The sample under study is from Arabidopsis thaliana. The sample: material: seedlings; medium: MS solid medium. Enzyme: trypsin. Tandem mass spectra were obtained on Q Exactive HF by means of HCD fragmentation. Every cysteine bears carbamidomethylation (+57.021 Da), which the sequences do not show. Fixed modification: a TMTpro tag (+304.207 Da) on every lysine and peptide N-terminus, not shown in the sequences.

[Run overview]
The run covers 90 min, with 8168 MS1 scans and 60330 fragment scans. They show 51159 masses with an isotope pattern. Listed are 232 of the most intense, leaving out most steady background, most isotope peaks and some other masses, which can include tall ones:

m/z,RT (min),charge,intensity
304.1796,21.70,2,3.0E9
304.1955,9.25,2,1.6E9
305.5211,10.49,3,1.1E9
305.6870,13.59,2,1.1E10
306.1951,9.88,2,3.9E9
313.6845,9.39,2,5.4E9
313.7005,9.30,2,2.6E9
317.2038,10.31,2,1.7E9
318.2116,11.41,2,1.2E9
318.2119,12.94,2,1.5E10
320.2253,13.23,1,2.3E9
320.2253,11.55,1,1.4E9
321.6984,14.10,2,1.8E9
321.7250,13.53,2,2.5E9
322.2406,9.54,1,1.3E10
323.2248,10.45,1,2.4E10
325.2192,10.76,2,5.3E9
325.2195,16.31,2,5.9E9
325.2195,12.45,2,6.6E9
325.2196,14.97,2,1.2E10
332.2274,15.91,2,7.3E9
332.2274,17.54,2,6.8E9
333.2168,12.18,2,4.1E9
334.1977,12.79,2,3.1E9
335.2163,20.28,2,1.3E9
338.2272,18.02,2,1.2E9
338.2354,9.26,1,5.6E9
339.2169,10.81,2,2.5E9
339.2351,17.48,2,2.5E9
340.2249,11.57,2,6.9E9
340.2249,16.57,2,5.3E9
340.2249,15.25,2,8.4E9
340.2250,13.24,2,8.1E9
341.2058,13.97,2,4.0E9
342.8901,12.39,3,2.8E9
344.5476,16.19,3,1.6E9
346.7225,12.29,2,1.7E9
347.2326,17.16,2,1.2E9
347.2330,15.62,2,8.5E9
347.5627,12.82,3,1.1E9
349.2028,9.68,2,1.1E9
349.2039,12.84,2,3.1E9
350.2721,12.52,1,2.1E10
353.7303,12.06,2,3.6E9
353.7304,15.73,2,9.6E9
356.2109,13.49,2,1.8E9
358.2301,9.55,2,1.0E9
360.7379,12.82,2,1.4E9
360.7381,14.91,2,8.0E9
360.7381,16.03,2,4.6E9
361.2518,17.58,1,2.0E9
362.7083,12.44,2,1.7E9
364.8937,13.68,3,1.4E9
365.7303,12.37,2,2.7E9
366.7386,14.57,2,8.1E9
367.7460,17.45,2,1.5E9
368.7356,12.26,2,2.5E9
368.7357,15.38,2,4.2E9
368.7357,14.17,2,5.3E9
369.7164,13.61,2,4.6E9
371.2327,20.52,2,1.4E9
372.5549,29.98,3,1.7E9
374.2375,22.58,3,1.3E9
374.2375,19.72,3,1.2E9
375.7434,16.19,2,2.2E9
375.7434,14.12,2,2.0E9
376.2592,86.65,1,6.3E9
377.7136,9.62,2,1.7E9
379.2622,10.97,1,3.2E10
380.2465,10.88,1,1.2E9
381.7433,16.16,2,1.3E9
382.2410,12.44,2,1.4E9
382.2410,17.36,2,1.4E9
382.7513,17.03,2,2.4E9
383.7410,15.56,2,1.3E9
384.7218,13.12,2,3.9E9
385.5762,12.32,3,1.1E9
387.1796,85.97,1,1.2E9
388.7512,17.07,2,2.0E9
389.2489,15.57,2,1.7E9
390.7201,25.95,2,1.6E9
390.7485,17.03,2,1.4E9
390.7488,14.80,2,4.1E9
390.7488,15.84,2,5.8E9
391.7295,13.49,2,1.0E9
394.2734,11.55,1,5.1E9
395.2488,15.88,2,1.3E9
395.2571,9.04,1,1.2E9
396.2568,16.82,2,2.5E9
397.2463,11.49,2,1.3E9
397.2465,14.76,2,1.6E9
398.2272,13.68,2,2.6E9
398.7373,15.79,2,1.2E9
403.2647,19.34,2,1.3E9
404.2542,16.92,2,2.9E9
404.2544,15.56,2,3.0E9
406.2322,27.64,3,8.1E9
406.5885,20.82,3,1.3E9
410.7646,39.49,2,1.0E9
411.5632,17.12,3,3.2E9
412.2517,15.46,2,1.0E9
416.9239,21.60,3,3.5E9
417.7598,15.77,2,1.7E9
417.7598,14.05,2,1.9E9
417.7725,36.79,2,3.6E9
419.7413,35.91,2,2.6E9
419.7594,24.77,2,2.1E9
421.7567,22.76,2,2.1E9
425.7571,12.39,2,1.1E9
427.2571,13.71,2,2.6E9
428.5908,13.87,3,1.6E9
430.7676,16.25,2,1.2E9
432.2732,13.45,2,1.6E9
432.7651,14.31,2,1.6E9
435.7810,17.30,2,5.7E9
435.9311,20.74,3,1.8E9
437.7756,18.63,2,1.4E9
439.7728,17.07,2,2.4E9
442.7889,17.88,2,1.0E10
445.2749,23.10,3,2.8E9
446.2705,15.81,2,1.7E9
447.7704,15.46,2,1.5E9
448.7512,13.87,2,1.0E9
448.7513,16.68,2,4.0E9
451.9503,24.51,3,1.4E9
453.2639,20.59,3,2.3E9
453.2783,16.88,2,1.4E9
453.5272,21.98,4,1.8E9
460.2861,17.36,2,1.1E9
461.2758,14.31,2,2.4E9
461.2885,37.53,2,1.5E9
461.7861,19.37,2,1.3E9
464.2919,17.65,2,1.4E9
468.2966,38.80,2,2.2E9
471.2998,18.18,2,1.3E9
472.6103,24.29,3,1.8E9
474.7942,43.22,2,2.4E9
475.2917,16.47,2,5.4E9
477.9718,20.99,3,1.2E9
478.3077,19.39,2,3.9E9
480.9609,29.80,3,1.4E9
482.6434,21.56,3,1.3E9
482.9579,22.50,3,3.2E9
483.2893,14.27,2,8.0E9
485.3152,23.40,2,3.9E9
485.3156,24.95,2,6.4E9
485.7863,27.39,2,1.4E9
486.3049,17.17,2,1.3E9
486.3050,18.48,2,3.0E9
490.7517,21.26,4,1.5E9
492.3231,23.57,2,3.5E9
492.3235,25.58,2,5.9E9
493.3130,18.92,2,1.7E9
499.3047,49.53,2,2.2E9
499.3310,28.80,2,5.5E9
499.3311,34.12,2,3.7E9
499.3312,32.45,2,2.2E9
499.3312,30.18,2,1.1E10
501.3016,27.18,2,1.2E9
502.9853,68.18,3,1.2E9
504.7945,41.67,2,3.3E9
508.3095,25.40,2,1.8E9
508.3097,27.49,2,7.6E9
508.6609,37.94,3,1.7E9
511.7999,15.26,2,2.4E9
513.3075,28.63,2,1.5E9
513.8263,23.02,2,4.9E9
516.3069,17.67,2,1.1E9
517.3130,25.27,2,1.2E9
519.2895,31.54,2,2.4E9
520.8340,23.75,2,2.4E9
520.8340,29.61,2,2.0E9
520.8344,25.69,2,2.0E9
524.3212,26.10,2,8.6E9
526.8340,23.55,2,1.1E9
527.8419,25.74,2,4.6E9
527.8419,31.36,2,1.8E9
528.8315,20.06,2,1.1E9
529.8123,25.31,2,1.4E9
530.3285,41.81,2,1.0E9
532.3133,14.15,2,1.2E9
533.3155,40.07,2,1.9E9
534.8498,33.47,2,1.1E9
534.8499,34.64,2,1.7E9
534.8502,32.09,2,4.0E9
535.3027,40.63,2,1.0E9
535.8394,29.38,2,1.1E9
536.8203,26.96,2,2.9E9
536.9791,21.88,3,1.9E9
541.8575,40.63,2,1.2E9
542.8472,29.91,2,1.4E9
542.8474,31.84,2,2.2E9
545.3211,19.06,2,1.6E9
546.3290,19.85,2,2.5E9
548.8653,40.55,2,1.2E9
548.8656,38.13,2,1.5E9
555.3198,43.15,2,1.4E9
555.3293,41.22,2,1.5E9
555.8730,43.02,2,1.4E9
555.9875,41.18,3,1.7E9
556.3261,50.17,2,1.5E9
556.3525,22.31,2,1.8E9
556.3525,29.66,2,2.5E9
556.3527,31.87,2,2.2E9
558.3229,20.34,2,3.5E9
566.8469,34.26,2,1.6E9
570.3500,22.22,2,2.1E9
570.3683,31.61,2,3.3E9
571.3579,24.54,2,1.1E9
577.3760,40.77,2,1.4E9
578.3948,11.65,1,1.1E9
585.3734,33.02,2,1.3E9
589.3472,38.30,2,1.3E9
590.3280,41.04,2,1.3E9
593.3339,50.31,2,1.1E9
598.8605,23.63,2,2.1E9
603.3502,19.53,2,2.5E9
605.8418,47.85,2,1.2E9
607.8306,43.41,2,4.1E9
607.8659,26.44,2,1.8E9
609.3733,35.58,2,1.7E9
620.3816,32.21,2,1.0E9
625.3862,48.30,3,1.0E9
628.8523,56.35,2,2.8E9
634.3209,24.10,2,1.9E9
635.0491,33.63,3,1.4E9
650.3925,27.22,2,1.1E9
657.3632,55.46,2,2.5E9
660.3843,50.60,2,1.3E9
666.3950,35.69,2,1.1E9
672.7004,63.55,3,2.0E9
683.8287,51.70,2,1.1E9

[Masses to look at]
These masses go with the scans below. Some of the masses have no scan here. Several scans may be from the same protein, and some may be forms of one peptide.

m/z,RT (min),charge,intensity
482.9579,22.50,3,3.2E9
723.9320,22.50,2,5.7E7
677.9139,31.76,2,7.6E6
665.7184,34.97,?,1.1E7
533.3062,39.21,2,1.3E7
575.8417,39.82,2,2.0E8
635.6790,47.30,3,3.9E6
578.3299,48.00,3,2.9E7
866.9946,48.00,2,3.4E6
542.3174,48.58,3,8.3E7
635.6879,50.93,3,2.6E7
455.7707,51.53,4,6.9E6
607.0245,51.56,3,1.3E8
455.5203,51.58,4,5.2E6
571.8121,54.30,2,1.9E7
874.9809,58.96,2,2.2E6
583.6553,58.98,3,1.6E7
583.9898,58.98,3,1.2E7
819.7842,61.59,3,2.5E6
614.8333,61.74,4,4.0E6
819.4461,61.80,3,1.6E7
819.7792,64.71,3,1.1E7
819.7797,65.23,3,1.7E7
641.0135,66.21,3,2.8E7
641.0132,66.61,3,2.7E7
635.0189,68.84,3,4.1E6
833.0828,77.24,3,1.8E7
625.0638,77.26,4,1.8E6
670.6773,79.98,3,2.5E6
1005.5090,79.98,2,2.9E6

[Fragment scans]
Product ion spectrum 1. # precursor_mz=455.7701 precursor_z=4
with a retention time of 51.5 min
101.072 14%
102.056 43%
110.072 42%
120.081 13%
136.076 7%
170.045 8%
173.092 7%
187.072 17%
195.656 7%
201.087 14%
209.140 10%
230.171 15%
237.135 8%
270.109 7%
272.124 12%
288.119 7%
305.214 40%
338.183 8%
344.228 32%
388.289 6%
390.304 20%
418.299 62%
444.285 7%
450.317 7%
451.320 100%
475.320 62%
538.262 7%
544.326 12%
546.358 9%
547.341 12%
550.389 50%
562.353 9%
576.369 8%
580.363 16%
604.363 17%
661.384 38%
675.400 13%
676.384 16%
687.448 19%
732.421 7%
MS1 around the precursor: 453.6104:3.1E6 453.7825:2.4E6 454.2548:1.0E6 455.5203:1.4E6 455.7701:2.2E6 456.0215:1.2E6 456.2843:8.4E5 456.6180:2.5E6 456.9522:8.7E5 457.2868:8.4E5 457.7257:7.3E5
Possible peptides:
1. LGEGAAESLHVK with an M+1 precursor (99%)
Labelled peaks: 102.056 = E immonium, 110.072 = H immonium, 173.092 = internal AE-CO, 187.072 = internal GE, 201.087 = internal AE, 209.140 = internal HV-CO, 237.135 = internal HV, 270.109 = internal AES-H2O, 272.124 = internal AAE, 288.119 = internal AES, 305.214 = tag ion, 338.183 = internal SLH, 344.228 = y(3)^2, 390.304 = a(1), 418.299 = b(1), 444.285 = y(5)^2, 451.320 = y(1), 475.320 = b(2), 544.326 = y(7)^2, 550.389 = y(2), 576.369 = a(3), 604.363 = b(3), 661.384 = b(4), 687.448 = y(3), 732.421 = b(5)

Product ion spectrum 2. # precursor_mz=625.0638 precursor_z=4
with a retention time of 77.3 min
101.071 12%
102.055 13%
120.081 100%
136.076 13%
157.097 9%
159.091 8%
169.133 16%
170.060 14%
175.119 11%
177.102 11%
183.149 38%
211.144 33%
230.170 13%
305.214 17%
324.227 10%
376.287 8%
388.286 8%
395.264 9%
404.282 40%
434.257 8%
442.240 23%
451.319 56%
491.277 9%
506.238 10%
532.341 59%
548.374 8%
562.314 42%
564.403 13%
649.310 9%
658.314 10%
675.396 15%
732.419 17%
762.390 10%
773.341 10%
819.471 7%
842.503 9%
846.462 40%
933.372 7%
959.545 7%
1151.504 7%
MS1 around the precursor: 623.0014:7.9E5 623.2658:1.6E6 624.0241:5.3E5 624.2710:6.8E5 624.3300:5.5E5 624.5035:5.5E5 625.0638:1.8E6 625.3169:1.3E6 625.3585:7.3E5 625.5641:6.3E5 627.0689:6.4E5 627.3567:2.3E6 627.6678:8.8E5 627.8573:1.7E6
Possible peptides:
1. EGALGNIPIIAFCDTDSPM(ox)R (90%)
Labelled peaks: 102.055 = E immonium, 120.081 = F immonium, 175.119 = y(1), 305.214 = tag ion, 324.227 = internal IPI, 395.264 = internal PIIA, 434.257 = b(1), 442.240 = y(4)-CH4SO, 491.277 = b(2), 506.238 = y(4), 562.314 = b(3), 658.314 = y(6)-CH4SO, 675.396 = b(4), 732.419 = b(5), 773.341 = y(7)-CH4SO, 846.462 = b(6), 933.372 = y(8)-CH4SO, 959.545 = b(7)

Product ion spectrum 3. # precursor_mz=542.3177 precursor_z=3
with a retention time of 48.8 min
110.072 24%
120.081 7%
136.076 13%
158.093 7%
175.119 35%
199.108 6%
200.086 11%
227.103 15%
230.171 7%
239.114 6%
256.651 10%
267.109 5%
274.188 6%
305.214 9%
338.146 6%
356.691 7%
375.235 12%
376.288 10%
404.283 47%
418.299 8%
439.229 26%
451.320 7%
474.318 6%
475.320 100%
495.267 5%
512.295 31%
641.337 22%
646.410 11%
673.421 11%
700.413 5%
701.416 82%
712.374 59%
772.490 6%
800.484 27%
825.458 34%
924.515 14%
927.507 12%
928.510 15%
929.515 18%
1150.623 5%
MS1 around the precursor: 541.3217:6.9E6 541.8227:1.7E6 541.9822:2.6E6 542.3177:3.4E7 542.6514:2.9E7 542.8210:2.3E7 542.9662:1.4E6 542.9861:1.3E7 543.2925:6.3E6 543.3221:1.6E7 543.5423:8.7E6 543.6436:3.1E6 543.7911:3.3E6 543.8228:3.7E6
Possible peptides:
1. VAPEVIAEHTVR (99%)
Labelled peaks: 110.072 = H immonium, 158.093 = y(1)-NH3, 175.119 = y(1), 199.108 = internal PE-CO, 227.103 = internal PE, 239.114 = internal HT, 256.651 = y(4)^2, 267.109 = internal EH, 274.188 = y(2), 305.214 = tag ion, 338.146 = internal AEH, 356.691 = y(6)^2, 375.235 = y(3), 376.288 = a(1), 404.283 = b(1), 475.320 = b(2), 495.267 = y(4)-NH3, 512.295 = y(4), 641.337 = y(5), 673.421 = a(4), 701.416 = b(4), 712.374 = y(6), 772.490 = a(5), 800.484 = b(5), 825.458 = y(7), 1150.623 = y(10)

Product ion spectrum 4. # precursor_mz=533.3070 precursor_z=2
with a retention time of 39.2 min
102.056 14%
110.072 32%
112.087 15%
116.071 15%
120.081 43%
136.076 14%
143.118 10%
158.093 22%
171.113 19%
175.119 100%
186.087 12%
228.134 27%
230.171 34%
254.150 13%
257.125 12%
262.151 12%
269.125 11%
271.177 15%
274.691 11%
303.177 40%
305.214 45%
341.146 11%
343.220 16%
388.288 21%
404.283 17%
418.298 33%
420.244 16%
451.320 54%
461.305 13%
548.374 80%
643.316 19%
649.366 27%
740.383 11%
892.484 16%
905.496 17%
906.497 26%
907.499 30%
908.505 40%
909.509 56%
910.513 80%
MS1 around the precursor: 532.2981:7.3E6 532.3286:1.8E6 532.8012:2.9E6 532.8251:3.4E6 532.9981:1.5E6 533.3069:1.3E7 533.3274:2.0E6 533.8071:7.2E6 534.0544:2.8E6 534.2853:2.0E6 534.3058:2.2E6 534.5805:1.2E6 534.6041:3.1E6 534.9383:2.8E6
Possible peptides:
1. VGMGIER (60%)
2. something unlisted (40%)
Labelled peaks: 102.056 = E immonium, 112.087 = R-NH3 immonium, 158.093 = y(1)-NH3, 175.119 = y(1), 305.214 = tag ion, 404.283 = b(1), 461.305 = b(2), 649.366 = b(4)

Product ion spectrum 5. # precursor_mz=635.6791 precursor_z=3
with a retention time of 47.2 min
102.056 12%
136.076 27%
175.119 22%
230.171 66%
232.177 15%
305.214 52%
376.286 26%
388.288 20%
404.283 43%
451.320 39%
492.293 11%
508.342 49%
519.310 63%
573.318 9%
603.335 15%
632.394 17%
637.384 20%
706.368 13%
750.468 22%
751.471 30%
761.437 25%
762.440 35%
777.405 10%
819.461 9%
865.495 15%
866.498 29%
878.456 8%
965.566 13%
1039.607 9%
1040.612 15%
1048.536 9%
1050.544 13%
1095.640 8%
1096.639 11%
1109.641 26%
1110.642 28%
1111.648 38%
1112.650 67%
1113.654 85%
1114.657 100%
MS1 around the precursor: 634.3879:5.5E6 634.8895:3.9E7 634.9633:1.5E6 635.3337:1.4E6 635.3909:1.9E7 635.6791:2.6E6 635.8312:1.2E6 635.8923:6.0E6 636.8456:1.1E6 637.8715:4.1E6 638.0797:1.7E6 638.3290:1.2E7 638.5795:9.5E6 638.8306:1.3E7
Possible peptides:
1. ANSEATLGAYKGD (40%)
2. something unlisted (60%)
Labelled peaks: 102.056 = E immonium, 136.076 = Y immonium, 305.214 = tag ion, 706.368 = b(4), 777.405 = b(5), 878.456 = b(6)

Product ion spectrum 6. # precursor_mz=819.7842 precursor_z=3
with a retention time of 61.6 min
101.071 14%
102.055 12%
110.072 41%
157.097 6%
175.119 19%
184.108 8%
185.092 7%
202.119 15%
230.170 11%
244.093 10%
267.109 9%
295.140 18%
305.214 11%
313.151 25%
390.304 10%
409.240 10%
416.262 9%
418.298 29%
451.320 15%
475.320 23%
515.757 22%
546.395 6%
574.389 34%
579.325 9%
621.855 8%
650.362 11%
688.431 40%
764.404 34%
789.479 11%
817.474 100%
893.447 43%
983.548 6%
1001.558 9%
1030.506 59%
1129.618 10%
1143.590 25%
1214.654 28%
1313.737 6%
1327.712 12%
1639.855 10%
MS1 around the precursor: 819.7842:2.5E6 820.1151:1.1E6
Possible peptides:
1. IGVNEPSQLAIHENAYGLAR with an M+1 precursor (99%)
Labelled peaks: 101.071 = Q immonium, 102.055 = E immonium, 110.072 = H immonium, 157.097 = internal GV, 175.119 = y(1), 185.092 = internal PS, 244.093 = internal NE, 267.109 = internal HE, 295.140 = internal PSQ-H2O, 305.214 = tag ion, 313.151 = internal PSQ, 390.304 = a(1), 416.262 = y(4), 418.298 = b(1), 475.320 = b(2), 515.757 = y(9)^2, 546.395 = a(3), 574.389 = b(3), 579.325 = y(5), 650.362 = y(6), 688.431 = b(4), 764.404 = y(7), 789.479 = a(5), 817.474 = b(5), 893.447 = y(8), 983.548 = b(7)-H2O, 1001.558 = b(7), 1030.506 = y(9), 1129.618 = b(8), 1143.590 = y(10), 1313.737 = b(10), 1327.712 = y(12), 1639.855 = y(15)

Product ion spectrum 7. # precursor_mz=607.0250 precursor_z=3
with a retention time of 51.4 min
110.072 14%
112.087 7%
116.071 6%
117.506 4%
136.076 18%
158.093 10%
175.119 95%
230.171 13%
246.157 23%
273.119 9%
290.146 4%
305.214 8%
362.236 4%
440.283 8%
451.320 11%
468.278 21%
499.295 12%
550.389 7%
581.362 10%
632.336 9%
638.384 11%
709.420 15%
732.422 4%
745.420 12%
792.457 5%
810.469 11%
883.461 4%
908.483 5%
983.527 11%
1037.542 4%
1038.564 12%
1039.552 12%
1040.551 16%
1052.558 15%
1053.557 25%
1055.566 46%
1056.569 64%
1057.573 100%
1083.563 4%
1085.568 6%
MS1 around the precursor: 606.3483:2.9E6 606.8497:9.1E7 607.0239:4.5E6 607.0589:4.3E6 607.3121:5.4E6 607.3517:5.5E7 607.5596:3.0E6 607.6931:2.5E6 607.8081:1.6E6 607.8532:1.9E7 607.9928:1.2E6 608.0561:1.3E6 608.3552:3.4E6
Possible peptides:
1. LGEGAAESLHVK (90%)
Labelled peaks: 110.072 = H immonium, 305.214 = tag ion, 451.320 = y(1), 550.389 = y(2), 732.422 = b(5)

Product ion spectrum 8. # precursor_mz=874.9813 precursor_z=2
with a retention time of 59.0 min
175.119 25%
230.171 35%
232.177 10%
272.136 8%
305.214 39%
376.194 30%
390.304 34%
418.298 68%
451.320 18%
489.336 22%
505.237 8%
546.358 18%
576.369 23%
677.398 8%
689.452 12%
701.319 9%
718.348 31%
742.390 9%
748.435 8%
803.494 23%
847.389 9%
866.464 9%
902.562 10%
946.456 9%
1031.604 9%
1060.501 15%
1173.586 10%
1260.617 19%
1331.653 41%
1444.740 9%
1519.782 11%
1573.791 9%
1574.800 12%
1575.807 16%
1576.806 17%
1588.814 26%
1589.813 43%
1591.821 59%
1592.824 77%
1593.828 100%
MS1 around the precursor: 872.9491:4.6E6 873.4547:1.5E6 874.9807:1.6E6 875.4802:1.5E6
Possible peptides:
1. LASINVENVESNR (99%)
Labelled peaks: 175.119 = y(1), 272.136 = y(2)-NH3, 305.214 = tag ion, 376.194 = y(3), 390.304 = a(1), 418.298 = b(1), 489.336 = b(2), 505.237 = y(4), 576.369 = b(3), 689.452 = b(4), 701.319 = y(6)-NH3, 718.348 = y(6), 803.494 = b(5), 847.389 = y(7), 866.464 = parent-NH3^2, 902.562 = b(6), 946.456 = y(8), 1031.604 = b(7), 1060.501 = y(9), 1173.586 = y(10), 1260.617 = y(11), 1331.653 = y(12)

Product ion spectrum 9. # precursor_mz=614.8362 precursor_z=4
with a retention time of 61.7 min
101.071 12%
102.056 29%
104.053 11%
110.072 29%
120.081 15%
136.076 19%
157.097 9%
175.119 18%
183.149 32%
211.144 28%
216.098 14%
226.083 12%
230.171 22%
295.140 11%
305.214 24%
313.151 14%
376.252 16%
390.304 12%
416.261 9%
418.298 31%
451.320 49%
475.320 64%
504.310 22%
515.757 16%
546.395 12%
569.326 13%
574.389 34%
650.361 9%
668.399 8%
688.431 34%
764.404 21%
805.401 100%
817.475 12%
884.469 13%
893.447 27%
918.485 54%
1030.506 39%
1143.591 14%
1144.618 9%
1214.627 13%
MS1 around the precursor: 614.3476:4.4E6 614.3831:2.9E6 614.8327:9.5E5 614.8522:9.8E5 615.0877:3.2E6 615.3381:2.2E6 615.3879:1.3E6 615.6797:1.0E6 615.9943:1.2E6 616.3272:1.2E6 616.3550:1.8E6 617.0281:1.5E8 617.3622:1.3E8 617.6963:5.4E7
Possible peptides:
1. IGVNEPSQLAIHENAYGLAR (99%)
Labelled peaks: 101.071 = Q immonium, 102.056 = E immonium, 110.072 = H immonium, 136.076 = Y immonium, 157.097 = internal GV, 175.119 = y(1), 216.098 = internal SQ, 295.140 = internal PSQ-H2O, 305.214 = tag ion, 313.151 = internal PSQ, 390.304 = a(1), 416.261 = y(4), 418.298 = b(1), 475.320 = b(2), 515.757 = y(9)^2, 546.395 = a(3), 574.389 = b(3), 650.361 = y(6), 688.431 = b(4), 764.404 = y(7), 817.475 = b(5), 893.447 = y(8), 1030.506 = y(9), 1143.591 = y(10), 1214.627 = y(11)

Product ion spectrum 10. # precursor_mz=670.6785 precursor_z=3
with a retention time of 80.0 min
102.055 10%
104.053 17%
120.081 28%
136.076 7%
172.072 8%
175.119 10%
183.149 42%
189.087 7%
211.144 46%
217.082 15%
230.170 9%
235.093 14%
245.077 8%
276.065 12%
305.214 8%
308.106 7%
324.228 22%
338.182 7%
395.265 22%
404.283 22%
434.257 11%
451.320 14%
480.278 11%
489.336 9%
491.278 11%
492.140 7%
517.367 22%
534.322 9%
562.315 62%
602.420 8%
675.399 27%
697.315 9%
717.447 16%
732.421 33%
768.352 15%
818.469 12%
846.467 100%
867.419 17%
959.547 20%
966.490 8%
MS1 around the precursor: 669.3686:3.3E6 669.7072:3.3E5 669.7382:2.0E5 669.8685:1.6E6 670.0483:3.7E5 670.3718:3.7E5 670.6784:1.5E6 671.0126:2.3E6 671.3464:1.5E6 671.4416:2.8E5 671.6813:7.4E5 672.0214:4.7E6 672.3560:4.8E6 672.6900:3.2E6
Against scan 2, the neutral mass is about 487.21 Da lighter. Recurring here: that scan's b(1), b(2), b(3), b(4), b(5), b(6) and b(7).
Possible peptides:
1. EGALGNIPIIAFCDTD (99%)
Labelled peaks: 102.055 = E immonium, 120.081 = F immonium, 172.072 = internal GN, 183.149 = internal IP-CO, 211.144 = internal IP, 217.082 = y(2)-H2O, 235.093 = y(2), 276.065 = internal CD, 305.214 = tag ion, 308.106 = internal FC, 324.228 = internal IPI, 395.265 = internal PIIA, 434.257 = b(1), 491.278 = b(2), 492.140 = y(4)-H2O, 534.322 = a(3), 562.315 = b(3), 675.399 = b(4), 732.421 = b(5), 818.469 = a(6), 846.467 = b(6), 959.547 = b(7)

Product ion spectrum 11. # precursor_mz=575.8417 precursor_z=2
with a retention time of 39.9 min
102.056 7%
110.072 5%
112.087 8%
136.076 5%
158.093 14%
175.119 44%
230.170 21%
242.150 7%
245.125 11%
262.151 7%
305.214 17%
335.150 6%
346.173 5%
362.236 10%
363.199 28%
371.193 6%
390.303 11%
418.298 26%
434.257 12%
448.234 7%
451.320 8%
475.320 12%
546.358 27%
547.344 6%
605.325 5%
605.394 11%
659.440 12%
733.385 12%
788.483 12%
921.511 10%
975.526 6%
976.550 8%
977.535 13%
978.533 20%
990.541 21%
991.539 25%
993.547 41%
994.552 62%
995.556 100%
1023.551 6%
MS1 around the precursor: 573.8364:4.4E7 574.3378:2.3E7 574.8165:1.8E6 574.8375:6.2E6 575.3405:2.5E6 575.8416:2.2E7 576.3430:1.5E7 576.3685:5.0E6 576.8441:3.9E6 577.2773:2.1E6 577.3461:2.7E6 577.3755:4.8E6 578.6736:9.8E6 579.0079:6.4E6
Possible peptides:
1. IQLETSR (99%)
Labelled peaks: 102.056 = E immonium, 112.087 = R-NH3 immonium, 158.093 = y(1)-NH3, 175.119 = y(1), 245.125 = y(2)-NH3, 262.151 = y(2), 305.214 = tag ion, 346.173 = y(3)-NH3, 363.199 = y(3), 371.193 = internal QLE, 390.303 = a(1), 418.298 = b(1), 546.358 = b(2), 605.325 = y(5), 659.440 = b(3), 733.385 = y(6), 788.483 = b(4)

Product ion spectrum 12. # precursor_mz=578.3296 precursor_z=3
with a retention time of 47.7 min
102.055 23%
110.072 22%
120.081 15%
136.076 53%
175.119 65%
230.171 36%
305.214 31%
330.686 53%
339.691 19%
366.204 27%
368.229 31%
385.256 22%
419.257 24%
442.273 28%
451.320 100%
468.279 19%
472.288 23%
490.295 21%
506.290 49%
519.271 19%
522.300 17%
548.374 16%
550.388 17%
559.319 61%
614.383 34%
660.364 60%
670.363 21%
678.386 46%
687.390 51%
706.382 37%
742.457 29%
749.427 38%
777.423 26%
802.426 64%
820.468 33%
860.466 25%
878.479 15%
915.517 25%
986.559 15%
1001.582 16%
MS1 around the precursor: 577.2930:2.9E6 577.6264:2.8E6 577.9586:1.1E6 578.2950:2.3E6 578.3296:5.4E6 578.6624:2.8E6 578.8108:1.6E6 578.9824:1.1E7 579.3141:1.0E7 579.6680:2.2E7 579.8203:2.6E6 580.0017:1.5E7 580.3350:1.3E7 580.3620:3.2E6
Possible peptides:
1. ANSEATLGAYK (90%)
Labelled peaks: 102.055 = E immonium, 136.076 = Y immonium, 305.214 = tag ion, 451.320 = y(1), 472.288 = b(2)-H2O, 490.295 = b(2), 559.319 = b(3)-H2O, 614.383 = y(2), 670.363 = y(10)-H2O^2, 706.382 = b(4)

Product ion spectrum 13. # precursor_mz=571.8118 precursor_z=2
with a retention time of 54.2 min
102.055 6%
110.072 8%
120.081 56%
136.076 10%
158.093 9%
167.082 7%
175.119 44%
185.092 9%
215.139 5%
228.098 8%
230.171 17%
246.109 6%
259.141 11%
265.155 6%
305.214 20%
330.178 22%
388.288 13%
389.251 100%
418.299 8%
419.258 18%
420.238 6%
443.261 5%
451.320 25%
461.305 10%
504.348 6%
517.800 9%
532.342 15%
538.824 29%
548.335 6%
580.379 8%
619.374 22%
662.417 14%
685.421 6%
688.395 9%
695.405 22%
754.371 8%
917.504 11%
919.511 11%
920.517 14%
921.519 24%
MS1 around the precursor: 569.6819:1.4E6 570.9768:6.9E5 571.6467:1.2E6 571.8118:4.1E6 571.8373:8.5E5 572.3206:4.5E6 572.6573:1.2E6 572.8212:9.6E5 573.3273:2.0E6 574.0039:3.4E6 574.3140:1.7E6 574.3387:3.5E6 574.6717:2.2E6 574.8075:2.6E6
Possible peptides: unidentified

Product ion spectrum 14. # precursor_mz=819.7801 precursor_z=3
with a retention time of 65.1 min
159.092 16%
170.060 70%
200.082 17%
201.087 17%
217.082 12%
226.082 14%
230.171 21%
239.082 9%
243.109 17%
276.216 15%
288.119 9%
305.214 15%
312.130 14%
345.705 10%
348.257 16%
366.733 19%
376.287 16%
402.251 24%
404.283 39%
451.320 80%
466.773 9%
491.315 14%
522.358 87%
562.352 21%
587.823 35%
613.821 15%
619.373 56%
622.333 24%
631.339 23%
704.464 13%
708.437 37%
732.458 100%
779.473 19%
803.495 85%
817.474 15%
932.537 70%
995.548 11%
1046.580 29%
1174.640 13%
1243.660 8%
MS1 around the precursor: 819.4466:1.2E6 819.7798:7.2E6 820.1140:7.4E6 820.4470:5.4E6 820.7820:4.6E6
Possible peptides:
1. IGVNEPSQLAIHENAYGLAR with an M+1 precursor (55%)
2. something unlisted (45%)
Labelled peaks: 305.214 = tag ion, 817.474 = b(5)

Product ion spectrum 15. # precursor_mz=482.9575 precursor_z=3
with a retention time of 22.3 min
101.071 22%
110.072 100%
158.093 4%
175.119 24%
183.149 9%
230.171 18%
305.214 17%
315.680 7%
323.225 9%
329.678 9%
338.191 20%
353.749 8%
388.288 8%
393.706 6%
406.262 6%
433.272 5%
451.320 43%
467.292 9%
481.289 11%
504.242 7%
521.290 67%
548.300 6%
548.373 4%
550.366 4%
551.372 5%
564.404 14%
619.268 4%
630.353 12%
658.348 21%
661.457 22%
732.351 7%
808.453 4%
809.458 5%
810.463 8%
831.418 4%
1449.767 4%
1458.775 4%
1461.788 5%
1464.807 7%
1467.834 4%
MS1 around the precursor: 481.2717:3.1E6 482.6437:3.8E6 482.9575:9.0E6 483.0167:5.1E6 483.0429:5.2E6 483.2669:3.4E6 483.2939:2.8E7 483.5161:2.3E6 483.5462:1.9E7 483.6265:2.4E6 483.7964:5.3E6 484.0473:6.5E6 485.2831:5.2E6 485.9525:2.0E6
Possible peptides:
1. TDHQPIK (99%)
Labelled peaks: 101.071 = Q immonium, 110.072 = H immonium, 305.214 = tag ion, 329.678 = b(3)^2, 393.706 = b(4)^2, 406.262 = b(1), 451.320 = y(1), 521.290 = b(2), 564.404 = y(2), 630.353 = a(3), 658.348 = b(3), 661.457 = y(3)

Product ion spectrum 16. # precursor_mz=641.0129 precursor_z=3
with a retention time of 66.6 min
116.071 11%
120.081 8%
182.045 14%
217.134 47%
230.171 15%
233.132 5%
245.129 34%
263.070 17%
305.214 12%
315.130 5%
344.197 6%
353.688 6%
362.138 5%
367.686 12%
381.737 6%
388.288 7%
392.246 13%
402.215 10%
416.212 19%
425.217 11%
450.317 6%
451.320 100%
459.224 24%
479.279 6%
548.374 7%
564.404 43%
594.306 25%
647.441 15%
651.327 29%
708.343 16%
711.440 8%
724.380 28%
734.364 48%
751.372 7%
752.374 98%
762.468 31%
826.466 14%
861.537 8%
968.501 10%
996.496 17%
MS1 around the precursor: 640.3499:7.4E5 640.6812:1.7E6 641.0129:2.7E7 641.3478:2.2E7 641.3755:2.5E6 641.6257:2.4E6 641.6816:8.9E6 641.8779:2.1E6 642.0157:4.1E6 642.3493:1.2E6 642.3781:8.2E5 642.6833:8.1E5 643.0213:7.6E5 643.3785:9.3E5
Possible peptides:
1. SSDGTPFVDM(ox)LK (99%)
Labelled peaks: 120.081 = F immonium, 217.134 = internal PF-CO, 245.129 = internal PF, 263.070 = internal DM(ox), 305.214 = tag ion, 344.197 = internal PFV, 362.138 = internal VDM(ox), 392.246 = b(1), 451.320 = y(1), 459.224 = internal PFVD, 479.279 = b(2), 564.404 = y(2), 594.306 = b(3), 647.441 = y(3)-CH4SO, 651.327 = b(4), 711.440 = y(3), 724.380 = a(5), 734.364 = b(5)-H2O, 752.374 = b(5), 762.468 = y(4)-CH4SO, 826.466 = y(4), 861.537 = y(5)-CH4SO, 968.501 = a(7), 996.496 = b(7)

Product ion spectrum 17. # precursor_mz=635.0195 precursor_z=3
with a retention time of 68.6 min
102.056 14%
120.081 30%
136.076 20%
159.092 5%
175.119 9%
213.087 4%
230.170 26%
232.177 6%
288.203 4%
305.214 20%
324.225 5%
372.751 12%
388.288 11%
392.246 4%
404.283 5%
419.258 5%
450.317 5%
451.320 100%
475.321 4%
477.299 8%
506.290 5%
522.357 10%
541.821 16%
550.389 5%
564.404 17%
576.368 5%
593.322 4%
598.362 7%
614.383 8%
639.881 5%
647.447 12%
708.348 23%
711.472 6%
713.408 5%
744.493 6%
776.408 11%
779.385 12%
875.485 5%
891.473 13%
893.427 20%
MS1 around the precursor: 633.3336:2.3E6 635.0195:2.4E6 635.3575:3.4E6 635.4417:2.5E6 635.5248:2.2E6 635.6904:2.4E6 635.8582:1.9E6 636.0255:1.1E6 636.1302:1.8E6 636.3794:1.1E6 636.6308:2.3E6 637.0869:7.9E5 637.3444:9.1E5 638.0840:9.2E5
Possible peptides:
1. GGSSDANIDAFIK (99%)
Labelled peaks: 120.081 = F immonium, 305.214 = tag ion, 419.258 = b(2), 451.320 = y(1), 506.290 = b(3), 564.404 = y(2), 593.322 = b(4), 708.348 = b(5), 711.472 = y(3), 779.385 = b(6), 893.427 = b(7)

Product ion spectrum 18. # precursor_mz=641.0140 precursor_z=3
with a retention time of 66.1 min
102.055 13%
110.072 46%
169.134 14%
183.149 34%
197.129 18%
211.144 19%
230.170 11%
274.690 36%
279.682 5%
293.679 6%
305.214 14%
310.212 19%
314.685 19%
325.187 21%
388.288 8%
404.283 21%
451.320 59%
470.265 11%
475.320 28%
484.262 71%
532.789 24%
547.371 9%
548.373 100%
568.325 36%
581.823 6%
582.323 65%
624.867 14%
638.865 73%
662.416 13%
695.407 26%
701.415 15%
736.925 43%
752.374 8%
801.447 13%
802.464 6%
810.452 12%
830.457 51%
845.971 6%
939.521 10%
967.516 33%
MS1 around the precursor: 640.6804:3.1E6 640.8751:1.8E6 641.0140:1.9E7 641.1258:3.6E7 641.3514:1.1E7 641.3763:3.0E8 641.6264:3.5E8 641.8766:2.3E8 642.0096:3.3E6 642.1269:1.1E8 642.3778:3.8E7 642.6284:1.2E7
Possible peptides:
1. SSDGTPFVDM(ox)LK (60%)
2. something unlisted (40%)
Labelled peaks: 305.214 = tag ion, 451.320 = y(1), 547.371 = y(2)-NH3, 752.374 = b(5)
Likely interfering peptide: VAPEEHPVLLTEAPLNPK [z=4] - 475.320 = b(2), 548.373 = y(2), 662.416 = y(3), 701.415 = b(4), 830.457 = b(5), 967.516 = b(6)

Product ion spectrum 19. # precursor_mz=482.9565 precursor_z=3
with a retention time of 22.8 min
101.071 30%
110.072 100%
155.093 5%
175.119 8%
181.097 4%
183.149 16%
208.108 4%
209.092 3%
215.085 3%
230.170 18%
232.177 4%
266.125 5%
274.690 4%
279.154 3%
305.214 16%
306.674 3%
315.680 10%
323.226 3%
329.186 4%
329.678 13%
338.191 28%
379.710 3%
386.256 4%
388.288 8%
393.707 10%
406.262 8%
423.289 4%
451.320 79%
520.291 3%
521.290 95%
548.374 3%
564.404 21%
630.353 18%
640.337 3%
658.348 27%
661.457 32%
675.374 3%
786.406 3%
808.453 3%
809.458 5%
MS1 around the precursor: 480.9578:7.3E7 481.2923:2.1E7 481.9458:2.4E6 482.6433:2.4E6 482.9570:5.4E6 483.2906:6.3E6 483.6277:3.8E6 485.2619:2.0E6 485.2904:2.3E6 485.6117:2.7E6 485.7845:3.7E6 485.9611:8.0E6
Same precursor as scan 15 and at about the same time. Shared peaks include scan 15's b(1), b(2), b(3), b(3)^2, b(4)^2, y(1), y(2) and y(3).
Possible peptides:
1. TDHQPIK (99%)
Labelled peaks: 101.071 = Q immonium, 110.072 = H immonium, 266.125 = internal HQ, 305.214 = tag ion, 329.678 = b(3)^2, 393.707 = b(4)^2, 406.262 = b(1), 451.320 = y(1), 521.290 = b(2), 564.404 = y(2), 630.353 = a(3), 640.337 = b(3)-H2O, 658.348 = b(3), 661.457 = y(3), 786.406 = b(4)

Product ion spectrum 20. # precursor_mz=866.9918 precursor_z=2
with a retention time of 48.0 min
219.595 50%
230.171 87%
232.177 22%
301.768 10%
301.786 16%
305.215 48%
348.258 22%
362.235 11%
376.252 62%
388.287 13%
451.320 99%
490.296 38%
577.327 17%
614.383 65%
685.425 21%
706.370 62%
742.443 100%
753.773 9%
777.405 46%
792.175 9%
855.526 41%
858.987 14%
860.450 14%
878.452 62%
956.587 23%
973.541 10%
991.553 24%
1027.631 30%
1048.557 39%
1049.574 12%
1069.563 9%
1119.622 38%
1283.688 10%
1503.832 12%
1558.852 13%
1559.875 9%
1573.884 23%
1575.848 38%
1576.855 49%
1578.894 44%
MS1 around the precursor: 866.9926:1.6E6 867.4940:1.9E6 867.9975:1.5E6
Same neutral mass as scan 12, at another charge and at about the same time. Recurring here: scan 12's b(2), b(4), y(1) and y(2).
Possible peptides:
1. ANSEATLGAYK (99%)
Labelled peaks: 305.215 = tag ion, 348.258 = a(1), 376.252 = b(1), 451.320 = y(1), 490.296 = b(2), 577.327 = b(3), 614.383 = y(2), 685.425 = y(3), 706.370 = b(4), 742.443 = y(4), 777.405 = b(5), 855.526 = y(5), 860.450 = b(6)-H2O, 878.452 = b(6), 1048.557 = b(8)

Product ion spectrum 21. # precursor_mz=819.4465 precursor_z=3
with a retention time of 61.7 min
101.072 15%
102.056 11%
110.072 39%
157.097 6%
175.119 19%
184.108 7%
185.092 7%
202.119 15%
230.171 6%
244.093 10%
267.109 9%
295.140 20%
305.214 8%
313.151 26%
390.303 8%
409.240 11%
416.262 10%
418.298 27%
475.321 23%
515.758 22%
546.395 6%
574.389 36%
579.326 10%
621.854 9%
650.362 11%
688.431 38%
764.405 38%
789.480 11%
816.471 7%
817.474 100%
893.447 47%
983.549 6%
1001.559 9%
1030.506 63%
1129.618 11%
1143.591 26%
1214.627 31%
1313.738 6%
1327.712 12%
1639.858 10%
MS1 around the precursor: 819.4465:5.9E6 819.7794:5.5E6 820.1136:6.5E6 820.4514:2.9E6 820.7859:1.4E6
The same neutral mass as scan 9, at another charge and at about the same time. Shared peaks include scan 9's y(4), y(6), y(7), y(8), y(9), y(9)^2, y(10) and y(11).
Possible peptides:
1. IGVNEPSQLAIHENAYGLAR (99%)
Labelled peaks: 101.072 = Q immonium, 102.056 = E immonium, 110.072 = H immonium, 157.097 = internal GV, 175.119 = y(1), 185.092 = internal PS, 244.093 = internal NE, 267.109 = internal HE, 295.140 = internal PSQ-H2O, 305.214 = tag ion, 313.151 = internal PSQ, 390.303 = a(1), 416.262 = y(4), 418.298 = b(1), 475.321 = b(2), 515.758 = y(9)^2, 546.395 = a(3), 574.389 = b(3), 579.326 = y(5), 650.362 = y(6), 688.431 = b(4), 764.405 = y(7), 789.480 = a(5), 817.474 = b(5), 893.447 = y(8), 983.549 = b(7)-H2O, 1001.559 = b(7), 1030.506 = y(9), 1129.618 = b(8), 1143.591 = y(10), 1214.627 = y(11), 1313.738 = b(10), 1327.712 = y(12), 1639.858 = y(15)

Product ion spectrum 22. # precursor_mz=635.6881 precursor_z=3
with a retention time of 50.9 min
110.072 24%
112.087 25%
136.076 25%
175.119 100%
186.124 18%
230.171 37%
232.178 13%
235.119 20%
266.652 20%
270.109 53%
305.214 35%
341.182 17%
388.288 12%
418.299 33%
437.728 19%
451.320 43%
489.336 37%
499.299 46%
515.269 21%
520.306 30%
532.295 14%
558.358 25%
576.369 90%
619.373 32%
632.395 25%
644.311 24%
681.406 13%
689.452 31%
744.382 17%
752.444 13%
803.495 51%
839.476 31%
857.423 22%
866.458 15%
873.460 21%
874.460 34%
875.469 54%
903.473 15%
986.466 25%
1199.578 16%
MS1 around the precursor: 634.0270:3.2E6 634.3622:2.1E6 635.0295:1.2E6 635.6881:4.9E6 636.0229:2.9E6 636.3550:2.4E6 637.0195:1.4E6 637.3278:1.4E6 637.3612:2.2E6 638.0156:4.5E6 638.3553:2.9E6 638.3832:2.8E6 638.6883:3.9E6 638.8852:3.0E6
Relative to scan 8, the neutral mass is about 156.09 Da heavier. Recurring here: that scan's b(1), b(2), b(3), b(4), b(5) and y(1). Shifted by that mass: that scan's y(3) to 532.295 (y(4) here).
Possible peptides:
1. LASINVENVESNRR (99%)
Labelled peaks: 112.087 = R-NH3 immonium, 175.119 = y(1), 266.652 = y(4)^2, 305.214 = tag ion, 418.299 = b(1), 437.728 = y(7)^2, 489.336 = b(2), 515.269 = y(4)-NH3, 532.295 = y(4), 558.358 = b(3)-H2O, 576.369 = b(3), 644.311 = y(5)-NH3, 689.452 = b(4), 744.382 = y(13)^2, 803.495 = b(5), 857.423 = y(7)-NH3, 986.466 = y(8)-NH3, 1199.578 = y(10)-NH3

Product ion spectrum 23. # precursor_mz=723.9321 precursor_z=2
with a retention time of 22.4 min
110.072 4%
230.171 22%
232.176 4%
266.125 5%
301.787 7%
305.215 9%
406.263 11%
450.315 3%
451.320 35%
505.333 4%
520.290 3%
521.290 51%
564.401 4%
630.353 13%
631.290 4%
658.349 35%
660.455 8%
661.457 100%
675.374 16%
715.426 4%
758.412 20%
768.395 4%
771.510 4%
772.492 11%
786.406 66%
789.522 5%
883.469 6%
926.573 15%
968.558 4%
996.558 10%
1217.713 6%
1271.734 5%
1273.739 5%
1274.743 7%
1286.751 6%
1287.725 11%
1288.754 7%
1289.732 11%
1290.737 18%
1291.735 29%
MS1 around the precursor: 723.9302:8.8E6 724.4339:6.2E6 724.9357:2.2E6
The same neutral mass as scan 15, in a different charge state and at about the same time. Shared peaks include scan 15's b(1), b(2), b(3), y(1), y(2) and y(3).
Possible peptides:
1. TDHQPIK (99%)
Labelled peaks: 110.072 = H immonium, 266.125 = internal HQ, 305.215 = tag ion, 406.263 = b(1), 451.320 = y(1), 521.290 = b(2), 564.401 = y(2), 630.353 = a(3), 658.349 = b(3), 661.457 = y(3), 715.426 = parent-NH3^2, 758.412 = a(4), 768.395 = b(4)-H2O, 771.510 = y(4)-H2O, 772.492 = y(4)-NH3, 786.406 = b(4), 789.522 = y(4), 883.469 = b(5), 926.573 = y(5)

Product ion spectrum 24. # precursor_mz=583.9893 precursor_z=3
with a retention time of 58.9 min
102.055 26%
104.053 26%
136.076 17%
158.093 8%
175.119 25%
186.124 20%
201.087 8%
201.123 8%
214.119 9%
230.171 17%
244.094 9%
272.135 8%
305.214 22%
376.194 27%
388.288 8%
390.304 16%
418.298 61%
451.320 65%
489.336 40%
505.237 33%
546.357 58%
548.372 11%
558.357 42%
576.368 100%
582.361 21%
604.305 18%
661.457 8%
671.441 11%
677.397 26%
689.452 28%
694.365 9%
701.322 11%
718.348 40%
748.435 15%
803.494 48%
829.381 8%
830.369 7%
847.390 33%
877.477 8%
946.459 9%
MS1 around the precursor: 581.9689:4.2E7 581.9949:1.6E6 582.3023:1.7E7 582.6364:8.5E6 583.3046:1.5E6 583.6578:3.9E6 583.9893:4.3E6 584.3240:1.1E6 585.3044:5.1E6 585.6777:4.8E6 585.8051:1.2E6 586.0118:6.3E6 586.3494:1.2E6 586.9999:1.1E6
Possible peptides:
1. LASINVENVESNR with an M+1 precursor (99%)
Labelled peaks: 102.055 = E immonium, 158.093 = y(1)-NH3, 175.119 = y(1), 186.124 = internal NV-CO, 201.123 = internal SI, 214.119 = internal NV, 244.094 = internal EN, 272.135 = y(2)-NH3, 305.214 = tag ion, 376.194 = y(3), 390.304 = a(1), 418.298 = b(1), 489.336 = b(2), 505.237 = y(4), 548.372 = a(3), 558.357 = b(3)-H2O, 576.368 = b(3), 604.305 = y(5), 661.457 = a(4), 671.441 = b(4)-H2O, 689.452 = b(4), 701.322 = y(6)-NH3, 718.348 = y(6), 803.494 = b(5), 829.381 = y(7)-H2O, 830.369 = y(7)-NH3, 847.390 = y(7), 946.459 = y(8)

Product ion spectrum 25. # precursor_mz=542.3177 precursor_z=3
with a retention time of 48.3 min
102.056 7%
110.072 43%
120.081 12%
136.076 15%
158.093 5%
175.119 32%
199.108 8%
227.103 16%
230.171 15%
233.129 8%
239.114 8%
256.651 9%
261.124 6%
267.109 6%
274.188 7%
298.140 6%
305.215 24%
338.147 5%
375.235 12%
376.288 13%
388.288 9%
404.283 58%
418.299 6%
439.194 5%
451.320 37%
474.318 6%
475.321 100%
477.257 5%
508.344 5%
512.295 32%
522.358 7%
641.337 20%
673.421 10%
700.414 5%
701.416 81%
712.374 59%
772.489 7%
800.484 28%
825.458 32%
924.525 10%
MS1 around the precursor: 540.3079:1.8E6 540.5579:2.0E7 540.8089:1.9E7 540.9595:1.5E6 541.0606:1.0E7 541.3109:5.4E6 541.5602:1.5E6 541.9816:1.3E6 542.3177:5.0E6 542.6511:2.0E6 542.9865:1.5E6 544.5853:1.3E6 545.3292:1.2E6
The same precursor as scan 3. The peaks in common include scan 3's y(1), y(2), y(3), y(4), y(4)^2, y(5), y(6) and y(7).
Possible peptides:
1. VAPEVIAEHTVR (99%)
Labelled peaks: 102.056 = E immonium, 110.072 = H immonium, 158.093 = y(1)-NH3, 175.119 = y(1), 199.108 = internal PE-CO, 227.103 = internal PE, 239.114 = internal HT, 256.651 = y(4)^2, 267.109 = internal EH, 274.188 = y(2), 298.140 = internal APE, 305.215 = tag ion, 338.147 = internal AEH, 375.235 = y(3), 376.288 = a(1), 404.283 = b(1), 439.194 = internal AEHT, 475.321 = b(2), 512.295 = y(4), 641.337 = y(5), 673.421 = a(4), 701.416 = b(4), 712.374 = y(6), 772.489 = a(5), 800.484 = b(5), 825.458 = y(7), 924.525 = y(8)

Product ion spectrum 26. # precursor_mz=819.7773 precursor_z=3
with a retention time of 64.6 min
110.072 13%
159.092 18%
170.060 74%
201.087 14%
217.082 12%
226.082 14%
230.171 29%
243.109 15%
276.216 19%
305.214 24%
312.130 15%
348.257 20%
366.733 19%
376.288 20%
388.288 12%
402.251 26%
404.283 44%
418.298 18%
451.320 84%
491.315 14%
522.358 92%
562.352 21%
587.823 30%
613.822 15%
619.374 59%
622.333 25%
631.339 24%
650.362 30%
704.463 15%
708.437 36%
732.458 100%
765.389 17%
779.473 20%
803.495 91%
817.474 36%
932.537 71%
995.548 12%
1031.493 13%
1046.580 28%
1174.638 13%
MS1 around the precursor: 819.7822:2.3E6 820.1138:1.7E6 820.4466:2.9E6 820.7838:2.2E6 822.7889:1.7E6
Against scan 21, this peptide measures about 0.99 Da heavier. The peaks in common include scan 21's b(1), b(5) and y(6). Shifted by that mass: that scan's y(7) to 765.389, y(9) to 1031.493.
Possible peptides:
1. IGVNEPSQLAIHEN(deam)AYGLAR (75%)
2. something unlisted (25%)
Labelled peaks: 110.072 = H immonium, 305.214 = tag ion, 418.298 = b(1), 650.362 = y(6), 765.389 = y(7), 817.474 = b(5), 1031.493 = y(9)

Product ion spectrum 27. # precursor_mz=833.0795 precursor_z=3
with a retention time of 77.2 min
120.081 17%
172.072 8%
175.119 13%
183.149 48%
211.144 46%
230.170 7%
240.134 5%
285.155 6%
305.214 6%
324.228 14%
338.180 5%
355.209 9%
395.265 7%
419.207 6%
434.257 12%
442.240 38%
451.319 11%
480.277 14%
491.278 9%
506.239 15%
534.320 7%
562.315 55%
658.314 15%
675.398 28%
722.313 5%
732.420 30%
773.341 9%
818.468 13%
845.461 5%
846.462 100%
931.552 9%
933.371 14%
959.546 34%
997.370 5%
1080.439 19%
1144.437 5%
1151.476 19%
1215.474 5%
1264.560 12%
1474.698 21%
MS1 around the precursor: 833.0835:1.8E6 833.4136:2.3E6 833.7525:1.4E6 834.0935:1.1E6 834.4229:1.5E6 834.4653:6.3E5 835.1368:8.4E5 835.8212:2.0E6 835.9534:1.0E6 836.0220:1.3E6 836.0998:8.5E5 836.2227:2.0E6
Same neutral mass as scan 2, at another charge and at about the same time. Recurring here: scan 2's b(2), b(3), b(4), b(5), b(6), b(7), y(1) and y(4).
Possible peptides:
1. EGALGNIPIIAFCDTDSPM(ox)R (90%)
Labelled peaks: 120.081 = F immonium, 172.072 = internal GN, 175.119 = y(1), 183.149 = internal IP-CO, 211.144 = internal IP, 285.155 = internal LGN, 305.214 = tag ion, 324.228 = internal IPI, 355.209 = y(3)-CH4SO, 395.265 = internal PIIA, 419.207 = y(3), 434.257 = b(1), 442.240 = y(4)-CH4SO, 491.278 = b(2), 506.239 = y(4), 534.320 = a(3), 562.315 = b(3), 658.314 = y(6)-CH4SO, 675.398 = b(4), 722.313 = y(6), 732.420 = b(5), 773.341 = y(7)-CH4SO, 818.468 = a(6), 846.462 = b(6), 931.552 = a(7), 933.371 = y(8)-CH4SO, 959.546 = b(7), 997.370 = y(8), 1080.439 = y(9)-CH4SO, 1144.437 = y(9), 1151.476 = y(10)-CH4SO, 1215.474 = y(10), 1264.560 = y(11)-CH4SO, 1474.698 = y(13)-CH4SO

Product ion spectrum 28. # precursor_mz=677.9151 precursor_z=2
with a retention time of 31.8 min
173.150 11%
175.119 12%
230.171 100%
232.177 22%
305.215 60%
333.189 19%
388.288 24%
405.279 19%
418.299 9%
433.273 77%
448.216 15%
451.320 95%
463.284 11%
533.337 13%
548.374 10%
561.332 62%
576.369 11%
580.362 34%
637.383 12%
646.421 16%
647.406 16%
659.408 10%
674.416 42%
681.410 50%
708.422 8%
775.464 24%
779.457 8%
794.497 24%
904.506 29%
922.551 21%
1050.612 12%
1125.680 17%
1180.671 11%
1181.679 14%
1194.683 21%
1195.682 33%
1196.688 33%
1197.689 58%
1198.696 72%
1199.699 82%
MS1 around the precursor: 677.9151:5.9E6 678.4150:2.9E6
Possible peptides:
1. GTIAAGQ(deam)K (99%)
Labelled peaks: 305.215 = tag ion, 451.320 = y(1), 463.284 = b(2), 548.374 = a(3), 576.369 = b(3), 580.362 = y(2), 637.383 = y(3), 647.406 = b(4), 708.422 = y(4), 775.464 = b(6), 779.457 = y(5), 904.506 = b(7)

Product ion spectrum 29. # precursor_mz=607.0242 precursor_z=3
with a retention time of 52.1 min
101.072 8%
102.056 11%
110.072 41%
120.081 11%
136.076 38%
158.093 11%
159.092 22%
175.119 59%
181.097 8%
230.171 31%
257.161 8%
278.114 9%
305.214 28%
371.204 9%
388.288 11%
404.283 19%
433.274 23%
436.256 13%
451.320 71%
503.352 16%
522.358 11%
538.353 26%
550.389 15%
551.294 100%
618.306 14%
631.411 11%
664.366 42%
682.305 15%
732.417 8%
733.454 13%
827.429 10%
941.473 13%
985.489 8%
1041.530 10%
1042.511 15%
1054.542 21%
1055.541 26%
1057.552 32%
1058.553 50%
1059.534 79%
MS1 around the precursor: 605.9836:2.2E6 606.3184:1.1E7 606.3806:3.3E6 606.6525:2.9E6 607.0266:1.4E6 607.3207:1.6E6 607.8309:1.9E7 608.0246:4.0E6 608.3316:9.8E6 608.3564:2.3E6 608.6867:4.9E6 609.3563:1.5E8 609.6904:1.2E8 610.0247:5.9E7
Same precursor as scan 7. Shared peaks include that scan's b(5), y(1) and y(2).
Possible peptides:
1. LGEGAAESLHVK (90%)
Labelled peaks: 102.056 = E immonium, 110.072 = H immonium, 305.214 = tag ion, 451.320 = y(1), 550.389 = y(2), 664.366 = y(10)-NH3^2, 732.417 = b(5)

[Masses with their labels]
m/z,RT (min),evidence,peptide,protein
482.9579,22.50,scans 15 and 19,TDHQPIK,RPSaA (or a close relative)
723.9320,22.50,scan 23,TDHQPIK,RPSaA (or a close relative)
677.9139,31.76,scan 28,GTIAAGQ(deam)K,RPSaA
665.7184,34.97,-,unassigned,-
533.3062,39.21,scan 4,VGMGIER (uncertain),"UGT87A1, if the peptide is right"
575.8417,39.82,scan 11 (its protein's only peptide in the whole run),IQLETSR,ALB3 (rests on one peptide)
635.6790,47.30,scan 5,ANSEATLGAYKGD (only a guess),"FBA6, if the peptide is right"
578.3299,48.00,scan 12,ANSEATLGAYK,FBA6
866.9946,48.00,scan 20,ANSEATLGAYK,FBA6
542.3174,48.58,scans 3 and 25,VAPEVIAEHTVR,FBA6
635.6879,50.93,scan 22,LASINVENVESNRR,FBA6
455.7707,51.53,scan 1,LGEGAAESLHVK with an M+1 precursor,FBA6
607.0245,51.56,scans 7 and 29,LGEGAAESLHVK,FBA6
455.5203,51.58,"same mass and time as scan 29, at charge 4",LGEGAAESLHVK,FBA6
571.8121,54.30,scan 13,unassigned,-
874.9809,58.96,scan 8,LASINVENVESNR,FBA6
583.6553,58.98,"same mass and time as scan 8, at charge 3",LASINVENVESNR,FBA6
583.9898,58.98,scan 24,LASINVENVESNR with an M+1 precursor,FBA6
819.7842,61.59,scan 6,IGVNEPSQLAIHENAYGLAR with an M+1 precursor,FBA6
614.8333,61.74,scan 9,IGVNEPSQLAIHENAYGLAR,FBA6
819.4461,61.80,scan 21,IGVNEPSQLAIHENAYGLAR,FBA6
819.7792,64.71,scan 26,IGVNEPSQLAIHEN(deam)AYGLAR (uncertain),"FBA6, if the peptide is right"
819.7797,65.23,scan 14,IGVNEPSQLAIHENAYGLAR with an M+1 precursor (uncertain),"FBA6, if the peptide is right"
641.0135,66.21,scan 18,SSDGTPFVDM(ox)LK (uncertain),"FBA6, if the peptide is right"
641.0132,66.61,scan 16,SSDGTPFVDM(ox)LK,FBA6
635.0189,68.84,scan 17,GGSSDANIDAFIK,UGT87A1
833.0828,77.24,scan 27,EGALGNIPIIAFCDTDSPM(ox)R,RPSaA
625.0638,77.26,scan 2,EGALGNIPIIAFCDTDSPM(ox)R,RPSaA
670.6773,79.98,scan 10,EGALGNIPIIAFCDTD,RPSaA
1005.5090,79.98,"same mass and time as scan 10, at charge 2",EGALGNIPIIAFCDTD,RPSaA

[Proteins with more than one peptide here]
- Scans 1, 3, 6, 7, 8, 9, 12, 16, 20, 21, 22, 24, 25 and 29: 7 peptides of Fructose-bisphosphate aldolase 6, cytosolic (FBA6, Q9SJQ9). These scans cover residues 40-53, 83-94, 149-168, 238-249, 328-338 and 343-354 of its 358 residues. Scans 5, 14, 18 and 26 may belong here too.
- Scans 2, 10, 15, 19, 23, 27 and 28: 4 peptides of Small ribosomal subunit protein uS2z (RPSaA, Q08682). These scans cover residues 133-159 and 191-198 of its 298 residues. 1 of the peptides could also come from a close relative.